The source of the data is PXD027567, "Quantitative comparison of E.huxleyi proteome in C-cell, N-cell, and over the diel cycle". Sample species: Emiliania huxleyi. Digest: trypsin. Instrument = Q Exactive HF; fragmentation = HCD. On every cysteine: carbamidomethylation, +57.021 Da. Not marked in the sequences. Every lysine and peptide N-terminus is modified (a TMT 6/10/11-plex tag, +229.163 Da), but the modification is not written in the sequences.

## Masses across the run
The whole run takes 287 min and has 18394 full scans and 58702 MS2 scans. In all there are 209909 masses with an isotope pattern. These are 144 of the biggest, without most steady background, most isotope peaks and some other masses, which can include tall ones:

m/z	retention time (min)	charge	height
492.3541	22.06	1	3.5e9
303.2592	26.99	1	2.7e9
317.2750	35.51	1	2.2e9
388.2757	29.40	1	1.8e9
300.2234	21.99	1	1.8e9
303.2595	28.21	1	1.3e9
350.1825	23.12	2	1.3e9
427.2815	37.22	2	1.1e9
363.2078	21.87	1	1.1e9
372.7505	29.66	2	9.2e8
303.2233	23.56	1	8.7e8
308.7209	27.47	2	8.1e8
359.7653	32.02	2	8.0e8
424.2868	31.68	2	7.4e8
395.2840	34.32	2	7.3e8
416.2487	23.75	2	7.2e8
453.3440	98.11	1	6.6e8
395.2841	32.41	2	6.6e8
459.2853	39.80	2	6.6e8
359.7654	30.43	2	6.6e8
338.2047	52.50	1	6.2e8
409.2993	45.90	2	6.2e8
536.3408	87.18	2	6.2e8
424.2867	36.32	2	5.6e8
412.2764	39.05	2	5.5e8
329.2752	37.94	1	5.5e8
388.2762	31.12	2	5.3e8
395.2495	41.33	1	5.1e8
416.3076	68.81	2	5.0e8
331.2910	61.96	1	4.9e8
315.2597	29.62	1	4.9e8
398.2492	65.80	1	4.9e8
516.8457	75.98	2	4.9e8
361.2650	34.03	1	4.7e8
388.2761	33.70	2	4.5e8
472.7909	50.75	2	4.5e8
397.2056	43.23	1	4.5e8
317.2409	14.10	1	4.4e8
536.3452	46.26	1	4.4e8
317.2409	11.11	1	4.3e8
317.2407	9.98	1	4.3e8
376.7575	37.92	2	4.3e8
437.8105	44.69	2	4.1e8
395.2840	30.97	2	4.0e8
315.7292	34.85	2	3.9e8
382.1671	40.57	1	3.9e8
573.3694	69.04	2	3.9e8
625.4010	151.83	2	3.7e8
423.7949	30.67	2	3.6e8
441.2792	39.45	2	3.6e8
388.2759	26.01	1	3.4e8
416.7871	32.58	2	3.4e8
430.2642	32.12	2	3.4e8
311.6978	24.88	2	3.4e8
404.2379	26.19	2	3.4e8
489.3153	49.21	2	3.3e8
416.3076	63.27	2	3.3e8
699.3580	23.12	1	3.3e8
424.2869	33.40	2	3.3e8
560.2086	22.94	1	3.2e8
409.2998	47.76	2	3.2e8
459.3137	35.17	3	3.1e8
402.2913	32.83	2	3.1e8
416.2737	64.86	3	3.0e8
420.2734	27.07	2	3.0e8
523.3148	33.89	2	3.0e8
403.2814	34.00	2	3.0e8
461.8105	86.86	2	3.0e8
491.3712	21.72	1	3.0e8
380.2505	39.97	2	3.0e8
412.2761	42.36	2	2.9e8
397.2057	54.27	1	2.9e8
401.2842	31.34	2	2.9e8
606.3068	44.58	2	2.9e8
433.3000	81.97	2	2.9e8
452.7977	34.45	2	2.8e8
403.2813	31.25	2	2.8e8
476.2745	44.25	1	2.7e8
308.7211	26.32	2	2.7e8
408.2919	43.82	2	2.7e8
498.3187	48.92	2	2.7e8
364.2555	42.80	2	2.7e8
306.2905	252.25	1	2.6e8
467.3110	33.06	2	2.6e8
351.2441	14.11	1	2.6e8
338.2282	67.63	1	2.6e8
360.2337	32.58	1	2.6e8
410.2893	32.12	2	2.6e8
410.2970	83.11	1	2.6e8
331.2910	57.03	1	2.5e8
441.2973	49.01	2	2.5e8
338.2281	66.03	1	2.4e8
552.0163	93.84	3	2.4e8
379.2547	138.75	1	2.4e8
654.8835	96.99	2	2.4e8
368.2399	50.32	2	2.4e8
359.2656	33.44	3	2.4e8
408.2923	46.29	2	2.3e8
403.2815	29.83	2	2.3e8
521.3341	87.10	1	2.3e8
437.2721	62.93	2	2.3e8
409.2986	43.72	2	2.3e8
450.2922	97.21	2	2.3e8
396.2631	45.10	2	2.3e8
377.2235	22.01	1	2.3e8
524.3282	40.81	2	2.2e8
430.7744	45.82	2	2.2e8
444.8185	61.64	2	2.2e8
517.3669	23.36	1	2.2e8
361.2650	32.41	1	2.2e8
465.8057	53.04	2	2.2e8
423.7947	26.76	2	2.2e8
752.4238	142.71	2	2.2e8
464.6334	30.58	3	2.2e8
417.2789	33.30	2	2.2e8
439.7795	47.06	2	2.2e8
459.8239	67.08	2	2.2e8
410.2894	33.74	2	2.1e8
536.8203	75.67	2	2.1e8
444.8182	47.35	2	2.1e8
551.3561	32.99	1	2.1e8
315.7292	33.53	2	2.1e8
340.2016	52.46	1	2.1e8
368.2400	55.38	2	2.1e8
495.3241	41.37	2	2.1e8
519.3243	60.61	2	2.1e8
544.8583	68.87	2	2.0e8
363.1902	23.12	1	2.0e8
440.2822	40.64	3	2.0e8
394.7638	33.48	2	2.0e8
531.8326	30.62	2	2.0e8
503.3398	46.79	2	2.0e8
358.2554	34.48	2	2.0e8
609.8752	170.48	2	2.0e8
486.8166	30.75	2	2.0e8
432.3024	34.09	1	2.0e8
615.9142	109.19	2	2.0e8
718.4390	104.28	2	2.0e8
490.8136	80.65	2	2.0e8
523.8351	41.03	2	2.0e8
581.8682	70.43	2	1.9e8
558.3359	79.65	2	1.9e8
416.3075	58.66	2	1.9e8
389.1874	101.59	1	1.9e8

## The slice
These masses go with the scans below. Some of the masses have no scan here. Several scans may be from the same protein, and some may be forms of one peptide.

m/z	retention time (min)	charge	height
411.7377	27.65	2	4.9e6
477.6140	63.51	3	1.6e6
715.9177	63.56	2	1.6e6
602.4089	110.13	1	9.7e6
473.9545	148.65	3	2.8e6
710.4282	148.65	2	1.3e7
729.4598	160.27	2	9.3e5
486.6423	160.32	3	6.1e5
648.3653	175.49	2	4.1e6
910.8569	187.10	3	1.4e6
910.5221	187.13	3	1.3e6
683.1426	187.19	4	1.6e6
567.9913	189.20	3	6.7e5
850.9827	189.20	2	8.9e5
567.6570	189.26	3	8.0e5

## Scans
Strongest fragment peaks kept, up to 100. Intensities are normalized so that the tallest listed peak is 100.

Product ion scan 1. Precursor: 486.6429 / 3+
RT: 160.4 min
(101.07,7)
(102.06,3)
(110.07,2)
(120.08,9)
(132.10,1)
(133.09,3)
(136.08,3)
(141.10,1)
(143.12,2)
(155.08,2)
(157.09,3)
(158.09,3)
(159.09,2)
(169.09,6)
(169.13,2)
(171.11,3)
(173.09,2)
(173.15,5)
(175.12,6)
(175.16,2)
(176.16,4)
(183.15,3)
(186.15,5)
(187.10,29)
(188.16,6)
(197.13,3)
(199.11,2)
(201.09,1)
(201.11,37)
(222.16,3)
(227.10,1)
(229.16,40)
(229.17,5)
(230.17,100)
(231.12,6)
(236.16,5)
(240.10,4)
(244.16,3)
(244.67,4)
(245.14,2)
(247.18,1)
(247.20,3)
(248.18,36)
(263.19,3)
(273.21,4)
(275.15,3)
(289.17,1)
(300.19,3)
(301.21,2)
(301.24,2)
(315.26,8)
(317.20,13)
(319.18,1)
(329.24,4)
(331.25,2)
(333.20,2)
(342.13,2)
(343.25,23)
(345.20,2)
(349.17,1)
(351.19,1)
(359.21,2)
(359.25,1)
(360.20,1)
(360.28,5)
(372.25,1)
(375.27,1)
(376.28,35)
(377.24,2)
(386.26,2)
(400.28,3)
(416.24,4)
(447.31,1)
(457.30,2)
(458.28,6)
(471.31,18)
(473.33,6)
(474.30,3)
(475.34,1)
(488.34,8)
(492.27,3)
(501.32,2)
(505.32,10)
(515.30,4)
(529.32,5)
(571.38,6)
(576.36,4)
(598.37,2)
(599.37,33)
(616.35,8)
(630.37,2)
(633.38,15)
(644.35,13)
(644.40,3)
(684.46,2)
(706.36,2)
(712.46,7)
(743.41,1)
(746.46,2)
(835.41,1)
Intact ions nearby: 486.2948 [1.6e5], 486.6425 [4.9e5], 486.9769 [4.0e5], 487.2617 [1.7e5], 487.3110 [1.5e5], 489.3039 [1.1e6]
Candidate: IQQLLGAEK [very high, 99%]
Fragment ions:
376.28: y1
505.32: y2
576.36: y3
633.38: y4
746.46: y5
343.25: b1
471.31: b2
599.37: b3
712.46: b4
359.25: y1-17
244.16: y2-18^2
616.35: y4-17
315.26: a1
571.38: a3
684.46: a4
101.07: imm Q
102.06: imm E
230.17: intact tag

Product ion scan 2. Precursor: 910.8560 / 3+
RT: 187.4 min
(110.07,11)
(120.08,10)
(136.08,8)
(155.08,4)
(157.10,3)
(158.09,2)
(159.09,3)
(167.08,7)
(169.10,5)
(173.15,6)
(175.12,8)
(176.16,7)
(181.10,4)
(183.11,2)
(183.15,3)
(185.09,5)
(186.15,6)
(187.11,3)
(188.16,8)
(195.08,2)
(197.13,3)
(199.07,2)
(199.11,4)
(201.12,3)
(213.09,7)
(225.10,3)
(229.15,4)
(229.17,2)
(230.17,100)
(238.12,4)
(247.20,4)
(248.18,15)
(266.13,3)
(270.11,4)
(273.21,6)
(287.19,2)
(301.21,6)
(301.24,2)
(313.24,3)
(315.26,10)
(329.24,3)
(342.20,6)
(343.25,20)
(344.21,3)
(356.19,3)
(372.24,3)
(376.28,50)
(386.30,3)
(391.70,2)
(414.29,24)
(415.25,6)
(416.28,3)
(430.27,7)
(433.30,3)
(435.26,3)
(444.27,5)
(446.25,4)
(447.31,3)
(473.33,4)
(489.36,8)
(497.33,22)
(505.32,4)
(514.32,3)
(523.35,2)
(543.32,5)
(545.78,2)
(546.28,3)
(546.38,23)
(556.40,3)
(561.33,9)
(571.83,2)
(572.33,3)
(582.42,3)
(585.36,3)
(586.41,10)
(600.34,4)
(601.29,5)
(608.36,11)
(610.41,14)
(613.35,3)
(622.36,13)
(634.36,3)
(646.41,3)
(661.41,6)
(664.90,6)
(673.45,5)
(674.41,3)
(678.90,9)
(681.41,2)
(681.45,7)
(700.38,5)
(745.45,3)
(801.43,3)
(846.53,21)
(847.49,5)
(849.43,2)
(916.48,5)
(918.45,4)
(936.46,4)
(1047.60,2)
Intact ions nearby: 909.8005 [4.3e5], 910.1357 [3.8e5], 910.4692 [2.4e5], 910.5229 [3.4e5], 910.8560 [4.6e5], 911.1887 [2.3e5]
Candidate: GGASKPEGTLPSAASIWDGLK via the M+1 peak [very high, 99%]
Fragment ions:
376.28: y1
489.36: y2
546.38: y3
661.41: y4
847.49: y5
1047.60: y7
287.19: b1
344.21: b2
415.25: b3
430.27: b5^2
543.32: b7^2
571.83: b8^2
622.36: b9^2
678.90: b10^2
613.35: b9-18^2
159.09: imm W
230.17: intact tag
572.33: b8^2 isotope

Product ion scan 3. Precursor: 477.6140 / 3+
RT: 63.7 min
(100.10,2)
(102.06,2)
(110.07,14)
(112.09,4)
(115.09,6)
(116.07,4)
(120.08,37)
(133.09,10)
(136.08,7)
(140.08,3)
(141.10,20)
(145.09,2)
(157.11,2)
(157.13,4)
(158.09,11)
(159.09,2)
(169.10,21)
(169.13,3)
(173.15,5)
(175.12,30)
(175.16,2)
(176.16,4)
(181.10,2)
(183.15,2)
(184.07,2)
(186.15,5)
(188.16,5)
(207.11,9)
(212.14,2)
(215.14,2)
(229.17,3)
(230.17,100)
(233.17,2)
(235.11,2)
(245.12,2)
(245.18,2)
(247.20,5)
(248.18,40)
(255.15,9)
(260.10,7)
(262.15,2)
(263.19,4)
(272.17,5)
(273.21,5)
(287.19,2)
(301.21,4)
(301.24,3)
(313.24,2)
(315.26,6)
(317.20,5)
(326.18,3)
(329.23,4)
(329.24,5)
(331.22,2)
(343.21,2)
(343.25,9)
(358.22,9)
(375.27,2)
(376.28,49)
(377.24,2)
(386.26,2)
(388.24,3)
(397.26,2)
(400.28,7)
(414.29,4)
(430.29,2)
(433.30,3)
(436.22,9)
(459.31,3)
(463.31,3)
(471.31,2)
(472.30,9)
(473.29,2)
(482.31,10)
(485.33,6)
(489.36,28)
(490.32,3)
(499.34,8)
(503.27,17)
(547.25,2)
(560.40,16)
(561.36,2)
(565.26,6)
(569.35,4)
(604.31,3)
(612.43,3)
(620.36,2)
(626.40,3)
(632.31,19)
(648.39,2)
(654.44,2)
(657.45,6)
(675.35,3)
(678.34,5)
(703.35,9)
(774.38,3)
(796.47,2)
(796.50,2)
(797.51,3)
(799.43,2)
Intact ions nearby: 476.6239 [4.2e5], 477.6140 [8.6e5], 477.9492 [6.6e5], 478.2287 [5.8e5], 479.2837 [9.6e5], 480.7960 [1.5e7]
Candidate: SADEAAPAIK [very high, 99%]
Fragment ions:
376.28: y1
489.36: y2
245.18: y2^2
560.40: y3
657.45: y4
329.23: y4^2
317.20: b1
388.24: b2
503.27: b3
632.31: b4
703.35: b5
774.38: b6
604.31: a4
675.35: a5
102.06: imm E
230.17: intact tag

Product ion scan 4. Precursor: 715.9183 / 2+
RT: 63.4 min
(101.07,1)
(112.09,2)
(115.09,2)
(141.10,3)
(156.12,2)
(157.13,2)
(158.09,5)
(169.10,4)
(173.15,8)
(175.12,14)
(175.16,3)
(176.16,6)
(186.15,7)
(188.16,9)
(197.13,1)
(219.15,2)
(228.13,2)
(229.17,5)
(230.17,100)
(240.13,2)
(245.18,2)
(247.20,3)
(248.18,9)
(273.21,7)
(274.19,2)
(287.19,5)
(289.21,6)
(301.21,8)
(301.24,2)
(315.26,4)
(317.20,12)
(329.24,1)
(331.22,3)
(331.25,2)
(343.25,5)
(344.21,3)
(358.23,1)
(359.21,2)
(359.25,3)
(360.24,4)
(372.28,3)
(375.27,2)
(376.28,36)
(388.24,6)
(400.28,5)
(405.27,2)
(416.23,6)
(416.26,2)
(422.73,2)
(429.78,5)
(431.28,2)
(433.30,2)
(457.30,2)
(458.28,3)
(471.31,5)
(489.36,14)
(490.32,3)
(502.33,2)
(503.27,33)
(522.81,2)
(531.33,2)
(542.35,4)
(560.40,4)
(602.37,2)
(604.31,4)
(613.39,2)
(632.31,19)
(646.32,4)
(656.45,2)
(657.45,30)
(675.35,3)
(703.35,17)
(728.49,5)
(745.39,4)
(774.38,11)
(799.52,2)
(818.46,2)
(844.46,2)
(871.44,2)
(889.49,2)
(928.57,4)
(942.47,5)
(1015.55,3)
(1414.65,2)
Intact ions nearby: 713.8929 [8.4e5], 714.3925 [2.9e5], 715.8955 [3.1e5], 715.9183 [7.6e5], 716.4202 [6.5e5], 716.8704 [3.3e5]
Same neutral mass as scan 3, at another charge and at about the same time. Recurring here: scan 3's b3, b4, b5, b6, y1, y2, y3 and y4.
Candidate: SADEAAPAIK [very high, 99%]
Fragment ions:
376.28: y1
489.36: y2
560.40: y3
657.45: y4
728.49: y5
799.52: y6
928.57: y7
317.20: b1
388.24: b2
503.27: b3
632.31: b4
703.35: b5
774.38: b6
871.44: b7
942.47: b8
359.25: y1-17
289.21: a1
360.24: a2
604.31: a4
675.35: a5
240.13: internal-AAP
230.17: intact tag

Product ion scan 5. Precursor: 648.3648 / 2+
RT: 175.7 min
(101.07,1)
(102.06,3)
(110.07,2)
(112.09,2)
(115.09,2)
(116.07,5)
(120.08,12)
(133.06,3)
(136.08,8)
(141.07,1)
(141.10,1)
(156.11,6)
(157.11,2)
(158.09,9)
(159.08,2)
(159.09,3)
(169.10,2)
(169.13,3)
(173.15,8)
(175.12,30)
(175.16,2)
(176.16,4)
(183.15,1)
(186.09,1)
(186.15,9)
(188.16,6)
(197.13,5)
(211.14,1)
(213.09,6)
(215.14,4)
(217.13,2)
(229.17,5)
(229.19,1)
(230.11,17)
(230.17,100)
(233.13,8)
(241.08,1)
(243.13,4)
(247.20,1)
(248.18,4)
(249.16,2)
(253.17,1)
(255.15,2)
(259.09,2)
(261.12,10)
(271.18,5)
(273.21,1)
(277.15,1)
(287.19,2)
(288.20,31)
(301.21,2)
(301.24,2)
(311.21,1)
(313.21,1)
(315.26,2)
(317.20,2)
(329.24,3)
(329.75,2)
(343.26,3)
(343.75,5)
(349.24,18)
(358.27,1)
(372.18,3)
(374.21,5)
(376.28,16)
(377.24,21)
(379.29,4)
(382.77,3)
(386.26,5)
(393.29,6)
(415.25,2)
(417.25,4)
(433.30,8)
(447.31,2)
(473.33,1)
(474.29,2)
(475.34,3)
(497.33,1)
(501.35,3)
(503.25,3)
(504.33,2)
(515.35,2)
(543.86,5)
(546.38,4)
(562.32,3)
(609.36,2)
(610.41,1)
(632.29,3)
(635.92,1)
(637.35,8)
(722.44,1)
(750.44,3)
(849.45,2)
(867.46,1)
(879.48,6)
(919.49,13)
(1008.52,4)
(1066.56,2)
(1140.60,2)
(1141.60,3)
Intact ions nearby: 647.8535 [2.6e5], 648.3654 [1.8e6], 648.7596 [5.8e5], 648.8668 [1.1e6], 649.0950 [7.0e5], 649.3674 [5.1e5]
Candidate: FPYLEEIR [very high, 99%]
Fragment ions:
175.12: y1
288.20: y2
417.25: y3
919.49: y7
377.24: b1
474.29: b2
637.35: b3
750.44: b4
879.48: b5
1008.52: b6
157.11: y1-18
158.09: y1-17
271.18: y2-17
349.24: a1
609.36: a3
722.44: a4
372.18: internal-LEE
374.21: internal-PYL
503.25: internal-PYLE
632.29: internal-PYLEE
102.06: imm E
112.09: imm R-17
120.08: imm F
136.08: imm Y
230.17: intact tag

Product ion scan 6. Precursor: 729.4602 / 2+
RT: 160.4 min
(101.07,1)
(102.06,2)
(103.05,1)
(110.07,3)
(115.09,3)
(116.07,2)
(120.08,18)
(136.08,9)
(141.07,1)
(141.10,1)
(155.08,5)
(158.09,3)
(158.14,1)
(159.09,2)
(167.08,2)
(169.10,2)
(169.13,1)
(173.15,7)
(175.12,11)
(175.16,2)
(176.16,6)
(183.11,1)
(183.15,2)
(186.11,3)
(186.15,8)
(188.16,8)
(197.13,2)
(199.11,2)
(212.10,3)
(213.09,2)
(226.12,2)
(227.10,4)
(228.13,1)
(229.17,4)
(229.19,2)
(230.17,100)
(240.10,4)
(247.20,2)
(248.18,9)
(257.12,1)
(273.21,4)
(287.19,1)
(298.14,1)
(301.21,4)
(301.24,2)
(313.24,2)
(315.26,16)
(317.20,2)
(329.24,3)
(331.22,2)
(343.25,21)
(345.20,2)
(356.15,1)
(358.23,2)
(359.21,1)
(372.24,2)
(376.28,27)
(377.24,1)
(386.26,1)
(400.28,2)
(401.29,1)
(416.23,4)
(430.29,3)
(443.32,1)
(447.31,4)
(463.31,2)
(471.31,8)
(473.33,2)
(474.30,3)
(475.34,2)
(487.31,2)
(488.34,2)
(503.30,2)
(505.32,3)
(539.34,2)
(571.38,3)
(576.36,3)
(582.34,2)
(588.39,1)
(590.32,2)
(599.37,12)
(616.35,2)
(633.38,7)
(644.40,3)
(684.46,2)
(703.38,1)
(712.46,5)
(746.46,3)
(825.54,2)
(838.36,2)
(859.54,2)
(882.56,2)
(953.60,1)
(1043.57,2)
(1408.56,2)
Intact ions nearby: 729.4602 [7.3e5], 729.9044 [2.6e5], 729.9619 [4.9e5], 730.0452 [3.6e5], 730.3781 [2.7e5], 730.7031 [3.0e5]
The same neutral mass as scan 1, in a different charge state and at about the same time. Recurring here: that scan's b2, b3, b4, y1, y2, y3, y4 and y5.
Candidate: IQQLLGAEK [very high, 99%]
Fragment ions:
376.28: y1
505.32: y2
576.36: y3
633.38: y4
746.46: y5
859.54: y6
343.25: b1
471.31: b2
599.37: b3
712.46: b4
825.54: b5
882.56: b6
953.60: b7
487.31: y2-18
616.35: y4-17
315.26: a1
443.32: a2
571.38: a3
684.46: a4
101.07: imm Q
102.06: imm E
230.17: intact tag

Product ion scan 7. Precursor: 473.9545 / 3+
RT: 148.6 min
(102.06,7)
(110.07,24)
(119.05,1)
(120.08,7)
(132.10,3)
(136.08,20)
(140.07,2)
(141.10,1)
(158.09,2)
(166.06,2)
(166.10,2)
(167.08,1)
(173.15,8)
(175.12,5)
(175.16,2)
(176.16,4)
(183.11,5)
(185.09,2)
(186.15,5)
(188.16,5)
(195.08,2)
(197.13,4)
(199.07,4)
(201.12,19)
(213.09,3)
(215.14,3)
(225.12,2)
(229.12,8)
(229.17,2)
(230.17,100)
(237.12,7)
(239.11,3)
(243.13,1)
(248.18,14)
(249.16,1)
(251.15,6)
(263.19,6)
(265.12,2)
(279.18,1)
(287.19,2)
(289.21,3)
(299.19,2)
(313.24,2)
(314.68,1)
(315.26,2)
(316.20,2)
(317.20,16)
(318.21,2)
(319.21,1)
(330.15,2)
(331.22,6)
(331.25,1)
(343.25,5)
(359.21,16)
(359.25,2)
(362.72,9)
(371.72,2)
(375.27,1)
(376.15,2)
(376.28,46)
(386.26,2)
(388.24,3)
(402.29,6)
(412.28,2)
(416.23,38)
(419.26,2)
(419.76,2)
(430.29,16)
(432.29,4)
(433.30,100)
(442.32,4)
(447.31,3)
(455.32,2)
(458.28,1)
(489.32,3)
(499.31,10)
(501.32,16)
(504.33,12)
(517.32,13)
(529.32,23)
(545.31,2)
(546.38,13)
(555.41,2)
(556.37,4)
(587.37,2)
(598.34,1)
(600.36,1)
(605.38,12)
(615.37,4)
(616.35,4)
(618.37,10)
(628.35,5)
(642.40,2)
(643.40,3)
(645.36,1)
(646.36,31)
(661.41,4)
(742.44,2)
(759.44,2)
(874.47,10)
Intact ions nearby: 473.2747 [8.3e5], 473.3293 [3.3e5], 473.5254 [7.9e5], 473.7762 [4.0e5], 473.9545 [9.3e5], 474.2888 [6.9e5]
Candidate: SLSELDLGK [very high, 99%]
Fragment ions:
376.28: y1
433.30: y2
546.38: y3
661.41: y4
317.20: b1
430.29: b2
517.32: b3
646.36: b4
759.44: b5
874.47: b6
359.25: y1-17
643.40: y4-18
412.28: b2-18
499.31: b3-18
628.35: b4-18
289.21: a1
402.29: a2
489.32: a3
618.37: a4
102.06: imm E
230.17: intact tag

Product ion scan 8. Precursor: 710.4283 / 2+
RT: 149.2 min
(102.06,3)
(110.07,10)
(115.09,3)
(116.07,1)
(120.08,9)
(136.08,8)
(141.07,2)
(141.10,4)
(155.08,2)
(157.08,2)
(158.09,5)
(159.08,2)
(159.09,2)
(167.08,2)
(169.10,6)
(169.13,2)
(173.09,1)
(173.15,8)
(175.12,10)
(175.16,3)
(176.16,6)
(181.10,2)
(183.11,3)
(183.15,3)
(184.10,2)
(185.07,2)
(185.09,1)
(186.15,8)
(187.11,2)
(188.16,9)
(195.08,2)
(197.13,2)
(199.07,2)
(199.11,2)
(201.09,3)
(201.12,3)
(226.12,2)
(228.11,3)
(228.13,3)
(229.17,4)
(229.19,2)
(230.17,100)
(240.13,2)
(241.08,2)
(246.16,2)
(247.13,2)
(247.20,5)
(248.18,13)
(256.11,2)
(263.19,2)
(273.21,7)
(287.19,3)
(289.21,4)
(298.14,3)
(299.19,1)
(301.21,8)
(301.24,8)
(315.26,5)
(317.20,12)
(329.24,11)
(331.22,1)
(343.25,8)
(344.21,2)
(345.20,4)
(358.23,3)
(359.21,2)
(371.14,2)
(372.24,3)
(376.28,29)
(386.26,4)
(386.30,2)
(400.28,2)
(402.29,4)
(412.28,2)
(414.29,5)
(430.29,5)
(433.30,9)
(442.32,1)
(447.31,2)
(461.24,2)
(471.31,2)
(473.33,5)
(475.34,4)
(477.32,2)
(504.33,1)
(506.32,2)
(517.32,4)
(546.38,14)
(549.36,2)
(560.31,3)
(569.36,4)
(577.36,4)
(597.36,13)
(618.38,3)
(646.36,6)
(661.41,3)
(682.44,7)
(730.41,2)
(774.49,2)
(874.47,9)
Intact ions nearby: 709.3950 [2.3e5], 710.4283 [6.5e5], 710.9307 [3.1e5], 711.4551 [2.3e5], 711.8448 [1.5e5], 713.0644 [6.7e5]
The same neutral mass as scan 7, at another charge. Recurring here: that scan's b2, b3, b4, b6, y1, y2, y3 and y4.
Candidate: SLSELDLGK [very high, 99%]
Fragment ions:
376.28: y1
433.30: y2
546.38: y3
661.41: y4
774.49: y5
317.20: b1
430.29: b2
517.32: b3
646.36: b4
874.47: b6
412.28: b2-18
289.21: a1
402.29: a2
102.06: imm E
230.17: intact tag

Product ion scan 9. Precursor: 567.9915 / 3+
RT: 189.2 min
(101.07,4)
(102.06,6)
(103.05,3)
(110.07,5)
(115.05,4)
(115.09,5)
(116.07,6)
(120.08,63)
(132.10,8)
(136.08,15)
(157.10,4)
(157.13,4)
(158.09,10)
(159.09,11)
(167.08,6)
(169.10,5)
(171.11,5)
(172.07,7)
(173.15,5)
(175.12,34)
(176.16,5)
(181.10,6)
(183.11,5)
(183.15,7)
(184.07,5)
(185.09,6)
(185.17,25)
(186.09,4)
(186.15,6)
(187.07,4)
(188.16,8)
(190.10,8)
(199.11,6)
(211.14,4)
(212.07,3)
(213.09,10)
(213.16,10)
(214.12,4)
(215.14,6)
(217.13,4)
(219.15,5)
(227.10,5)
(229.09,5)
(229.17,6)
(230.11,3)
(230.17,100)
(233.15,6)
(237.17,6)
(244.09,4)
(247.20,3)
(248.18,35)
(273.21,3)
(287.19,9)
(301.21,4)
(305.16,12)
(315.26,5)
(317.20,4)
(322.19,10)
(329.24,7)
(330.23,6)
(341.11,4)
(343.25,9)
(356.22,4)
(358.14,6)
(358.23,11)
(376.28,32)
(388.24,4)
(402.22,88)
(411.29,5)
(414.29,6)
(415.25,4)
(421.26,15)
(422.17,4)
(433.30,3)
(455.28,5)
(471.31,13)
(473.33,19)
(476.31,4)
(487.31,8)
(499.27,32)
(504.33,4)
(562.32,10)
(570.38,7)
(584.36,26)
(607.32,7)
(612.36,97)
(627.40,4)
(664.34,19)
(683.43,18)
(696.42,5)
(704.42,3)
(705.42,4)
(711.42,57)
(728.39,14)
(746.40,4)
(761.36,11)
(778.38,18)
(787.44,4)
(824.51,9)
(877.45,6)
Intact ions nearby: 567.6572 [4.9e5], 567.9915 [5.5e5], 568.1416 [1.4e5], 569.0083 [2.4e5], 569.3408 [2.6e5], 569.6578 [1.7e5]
Candidate: GDPLVLVNGGEVFR via the M+1 peak [very high, 99%]
Fragment ions:
175.12: y1
322.19: y2
421.26: y3
607.32: y5
664.34: y6
778.38: y7
877.45: y8
287.19: b1
402.22: b2
499.27: b3
612.36: b4
711.42: b5
824.51: b6
158.09: y1-17
305.16: y2-17
761.36: y7-17
584.36: a4
683.43: a5
115.05: internal-GG
172.07: internal-NG
183.15: internal-PL-28
185.09: internal-DP-28
185.17: internal-LV-28
187.07: internal-GE
211.14: internal-PL
213.09: internal-DP
213.16: internal-LV
214.12: internal-VN
229.09: internal-NGG
244.09: internal-GGE
358.14: internal-NGGE
102.06: imm E
120.08: imm F
230.17: intact tag

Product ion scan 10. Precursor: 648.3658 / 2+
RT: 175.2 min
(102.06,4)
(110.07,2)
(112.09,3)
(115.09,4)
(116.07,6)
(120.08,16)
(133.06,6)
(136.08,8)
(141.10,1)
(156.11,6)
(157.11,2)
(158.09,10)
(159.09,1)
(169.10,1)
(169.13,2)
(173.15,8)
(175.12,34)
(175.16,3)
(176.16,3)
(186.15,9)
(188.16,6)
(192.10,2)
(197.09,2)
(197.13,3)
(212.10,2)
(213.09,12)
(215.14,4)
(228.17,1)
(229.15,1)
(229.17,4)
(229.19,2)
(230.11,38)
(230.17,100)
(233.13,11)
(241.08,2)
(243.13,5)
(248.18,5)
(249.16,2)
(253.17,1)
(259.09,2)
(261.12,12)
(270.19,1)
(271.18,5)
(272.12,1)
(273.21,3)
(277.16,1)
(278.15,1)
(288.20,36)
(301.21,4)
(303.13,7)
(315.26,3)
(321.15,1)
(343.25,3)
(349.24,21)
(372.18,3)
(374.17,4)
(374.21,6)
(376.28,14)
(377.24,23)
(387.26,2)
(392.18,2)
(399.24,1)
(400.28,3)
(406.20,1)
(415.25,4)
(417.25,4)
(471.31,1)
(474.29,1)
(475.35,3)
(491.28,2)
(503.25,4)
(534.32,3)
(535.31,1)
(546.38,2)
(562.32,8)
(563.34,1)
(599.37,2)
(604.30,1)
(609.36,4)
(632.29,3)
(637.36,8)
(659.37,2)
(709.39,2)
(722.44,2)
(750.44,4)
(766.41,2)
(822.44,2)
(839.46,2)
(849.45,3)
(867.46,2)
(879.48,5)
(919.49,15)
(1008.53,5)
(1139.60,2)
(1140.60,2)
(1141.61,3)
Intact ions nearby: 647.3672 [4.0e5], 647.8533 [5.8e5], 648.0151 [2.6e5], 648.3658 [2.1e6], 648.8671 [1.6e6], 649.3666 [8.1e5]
The same precursor as scan 5. Recurring here: scan 5's b3, b4, b5, b6, y1, y2, y3 and y7.
Candidate: FPYLEEIR [very high, 99%]
Fragment ions:
175.12: y1
288.20: y2
417.25: y3
659.37: y5
822.44: y6
919.49: y7
377.24: b1
474.29: b2
637.36: b3
750.44: b4
879.48: b5
1008.53: b6
157.11: y1-18
158.09: y1-17
270.19: y2-18
271.18: y2-17
399.24: y3-18
349.24: a1
609.36: a3
722.44: a4
372.18: internal-LEE
374.21: internal-PYL
406.20: internal-YLE
503.25: internal-PYLE
632.29: internal-PYLEE
102.06: imm E
112.09: imm R-17
120.08: imm F
136.08: imm Y
230.17: intact tag

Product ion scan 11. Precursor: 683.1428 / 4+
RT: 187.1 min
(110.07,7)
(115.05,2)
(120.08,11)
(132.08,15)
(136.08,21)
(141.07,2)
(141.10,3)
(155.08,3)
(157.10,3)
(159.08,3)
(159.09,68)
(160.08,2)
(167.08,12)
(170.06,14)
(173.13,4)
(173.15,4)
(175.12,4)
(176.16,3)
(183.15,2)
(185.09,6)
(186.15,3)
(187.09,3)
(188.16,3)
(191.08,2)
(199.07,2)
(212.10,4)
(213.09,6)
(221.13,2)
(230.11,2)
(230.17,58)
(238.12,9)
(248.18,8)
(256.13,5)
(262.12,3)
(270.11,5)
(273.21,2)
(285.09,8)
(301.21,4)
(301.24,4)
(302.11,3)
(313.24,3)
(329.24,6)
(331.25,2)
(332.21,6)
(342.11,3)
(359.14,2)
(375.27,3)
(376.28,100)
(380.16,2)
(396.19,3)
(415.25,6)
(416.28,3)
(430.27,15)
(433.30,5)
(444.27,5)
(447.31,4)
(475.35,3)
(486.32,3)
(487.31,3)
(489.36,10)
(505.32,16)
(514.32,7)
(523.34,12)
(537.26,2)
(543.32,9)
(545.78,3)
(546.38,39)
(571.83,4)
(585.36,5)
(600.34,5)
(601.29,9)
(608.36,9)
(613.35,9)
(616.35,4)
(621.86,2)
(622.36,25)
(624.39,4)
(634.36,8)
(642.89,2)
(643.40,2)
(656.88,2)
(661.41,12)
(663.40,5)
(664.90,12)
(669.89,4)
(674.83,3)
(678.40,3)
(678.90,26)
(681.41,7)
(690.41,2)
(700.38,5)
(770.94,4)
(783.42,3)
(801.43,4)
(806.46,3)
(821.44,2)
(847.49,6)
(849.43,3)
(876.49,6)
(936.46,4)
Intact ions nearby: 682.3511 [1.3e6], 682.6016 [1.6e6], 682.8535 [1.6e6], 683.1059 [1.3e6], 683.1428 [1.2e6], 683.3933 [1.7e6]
Candidate: GGASKPEGTLPSAASIWDGLK [very high, 99%]
Fragment ions:
376.28: y1
489.36: y2
546.38: y3
661.41: y4
847.49: y5
415.25: b3
430.27: b5^2
543.32: b7^2
571.83: b8^2
622.36: b9^2
678.90: b10^2
770.94: b12^2
806.46: b13^2
643.40: y4-18
613.35: b9-18^2
669.89: b10-18^2
876.49: b15-18^2
141.07: internal-AS-18
157.10: internal-PS-28
159.08: internal-AS
167.08: internal-PS-18
185.09: internal-PS
212.10: internal-SAA-18
230.11: internal-SAA
238.12: internal-PSA-18
256.13: internal-PSA
302.11: internal-WD
359.14: internal-WDG
159.09: imm W
230.17: intact tag

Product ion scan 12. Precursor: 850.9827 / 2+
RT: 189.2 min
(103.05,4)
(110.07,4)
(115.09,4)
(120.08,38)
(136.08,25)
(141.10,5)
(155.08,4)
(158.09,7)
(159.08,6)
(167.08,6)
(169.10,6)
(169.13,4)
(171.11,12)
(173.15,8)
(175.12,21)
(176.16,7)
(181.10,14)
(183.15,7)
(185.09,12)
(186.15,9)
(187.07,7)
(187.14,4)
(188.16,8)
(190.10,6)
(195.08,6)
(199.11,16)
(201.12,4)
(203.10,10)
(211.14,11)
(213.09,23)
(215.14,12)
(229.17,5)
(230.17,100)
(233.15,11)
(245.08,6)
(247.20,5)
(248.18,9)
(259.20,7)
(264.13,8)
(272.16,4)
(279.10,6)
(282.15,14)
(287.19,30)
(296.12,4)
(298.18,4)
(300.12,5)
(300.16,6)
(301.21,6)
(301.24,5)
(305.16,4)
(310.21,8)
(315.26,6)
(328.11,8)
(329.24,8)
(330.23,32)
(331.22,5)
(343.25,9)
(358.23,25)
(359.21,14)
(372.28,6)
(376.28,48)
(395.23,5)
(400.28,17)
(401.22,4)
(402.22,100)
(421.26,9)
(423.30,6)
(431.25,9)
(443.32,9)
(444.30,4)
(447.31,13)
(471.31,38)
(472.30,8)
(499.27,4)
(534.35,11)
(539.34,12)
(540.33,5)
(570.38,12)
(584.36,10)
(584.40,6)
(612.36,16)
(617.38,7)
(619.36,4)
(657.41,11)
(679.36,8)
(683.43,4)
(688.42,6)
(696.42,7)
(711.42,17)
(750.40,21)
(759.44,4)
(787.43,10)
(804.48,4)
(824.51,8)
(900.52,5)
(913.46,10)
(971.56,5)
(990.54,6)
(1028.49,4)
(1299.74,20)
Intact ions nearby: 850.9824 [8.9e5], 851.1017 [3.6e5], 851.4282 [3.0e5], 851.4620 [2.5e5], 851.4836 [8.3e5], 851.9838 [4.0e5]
Candidate: GDPLVLVNGGEVFR [very high, 99%]
Fragment ions:
175.12: y1
421.26: y3
990.54: y9
1299.74: y12
287.19: b1
402.22: b2
499.27: b3
612.36: b4
711.42: b5
824.51: b6
158.09: y1-17
305.16: y2-17
259.20: a1
584.36: a4
683.43: a5
310.21: internal-PLV
423.30: internal-PLVL
120.08: imm F
230.17: intact tag
Likely interfering peptide: YAGTGAYDETVAAIDAAM[Oxidation]SAK/3 at m/z 850.77, with y1 376.28, y2 447.31, y3 534.35, b5 679.36, b6 750.40, b7 913.46, b8 1028.49

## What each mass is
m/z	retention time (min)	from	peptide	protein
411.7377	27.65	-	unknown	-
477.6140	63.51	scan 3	SADEAAPAIK	NAD-dependent epimerase/dehydratase domain-containing protein (R1FL12)
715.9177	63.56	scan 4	SADEAAPAIK	NAD-dependent epimerase/dehydratase domain-containing protein (R1FL12)
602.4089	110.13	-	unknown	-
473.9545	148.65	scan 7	SLSELDLGK	Leucine-rich repeat-containing N-terminal plant-type domain-containing protein (R1CUY7)
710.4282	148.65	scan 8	SLSELDLGK	Leucine-rich repeat-containing N-terminal plant-type domain-containing protein (R1CUY7)
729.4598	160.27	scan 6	IQQLLGAEK	NAD-dependent epimerase/dehydratase domain-containing protein (R1FL12)
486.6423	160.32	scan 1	IQQLLGAEK	NAD-dependent epimerase/dehydratase domain-containing protein (R1FL12)
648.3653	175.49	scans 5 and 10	FPYLEEIR	Leucine-rich repeat-containing N-terminal plant-type domain-containing protein (R1CUY7)
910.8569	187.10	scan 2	GGASKPEGTLPSAASIWDGLK via the M+1 peak	Leucine-rich repeat-containing N-terminal plant-type domain-containing protein (R1CUY7)
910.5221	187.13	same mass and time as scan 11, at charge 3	GGASKPEGTLPSAASIWDGLK	Leucine-rich repeat-containing N-terminal plant-type domain-containing protein (R1CUY7)
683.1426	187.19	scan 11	GGASKPEGTLPSAASIWDGLK	Leucine-rich repeat-containing N-terminal plant-type domain-containing protein (R1CUY7)
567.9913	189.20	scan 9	GDPLVLVNGGEVFR via the M+1 peak	NAD-dependent epimerase/dehydratase domain-containing protein (R1FL12)
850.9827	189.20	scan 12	GDPLVLVNGGEVFR	NAD-dependent epimerase/dehydratase domain-containing protein (R1FL12)
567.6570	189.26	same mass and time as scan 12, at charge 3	GDPLVLVNGGEVFR	NAD-dependent epimerase/dehydratase domain-containing protein (R1FL12)

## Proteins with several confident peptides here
- Scans 1, 3, 4, 6, 9 and 12: 3 peptides of NAD-dependent epimerase/dehydratase domain-containing protein (EMIHUDRAFT_317489, R1FL12). These scans cover residues 43-51, 250-263 and 386-395 of its 399 residues.
- Scans 2, 5, 7, 8, 10 and 11: 3 peptides of Leucine-rich repeat-containing N-terminal plant-type domain-containing protein (EMIHUDRAFT_450290, R1CUY7). These scans cover residues 81-110 and 151-158 of its 206 residues.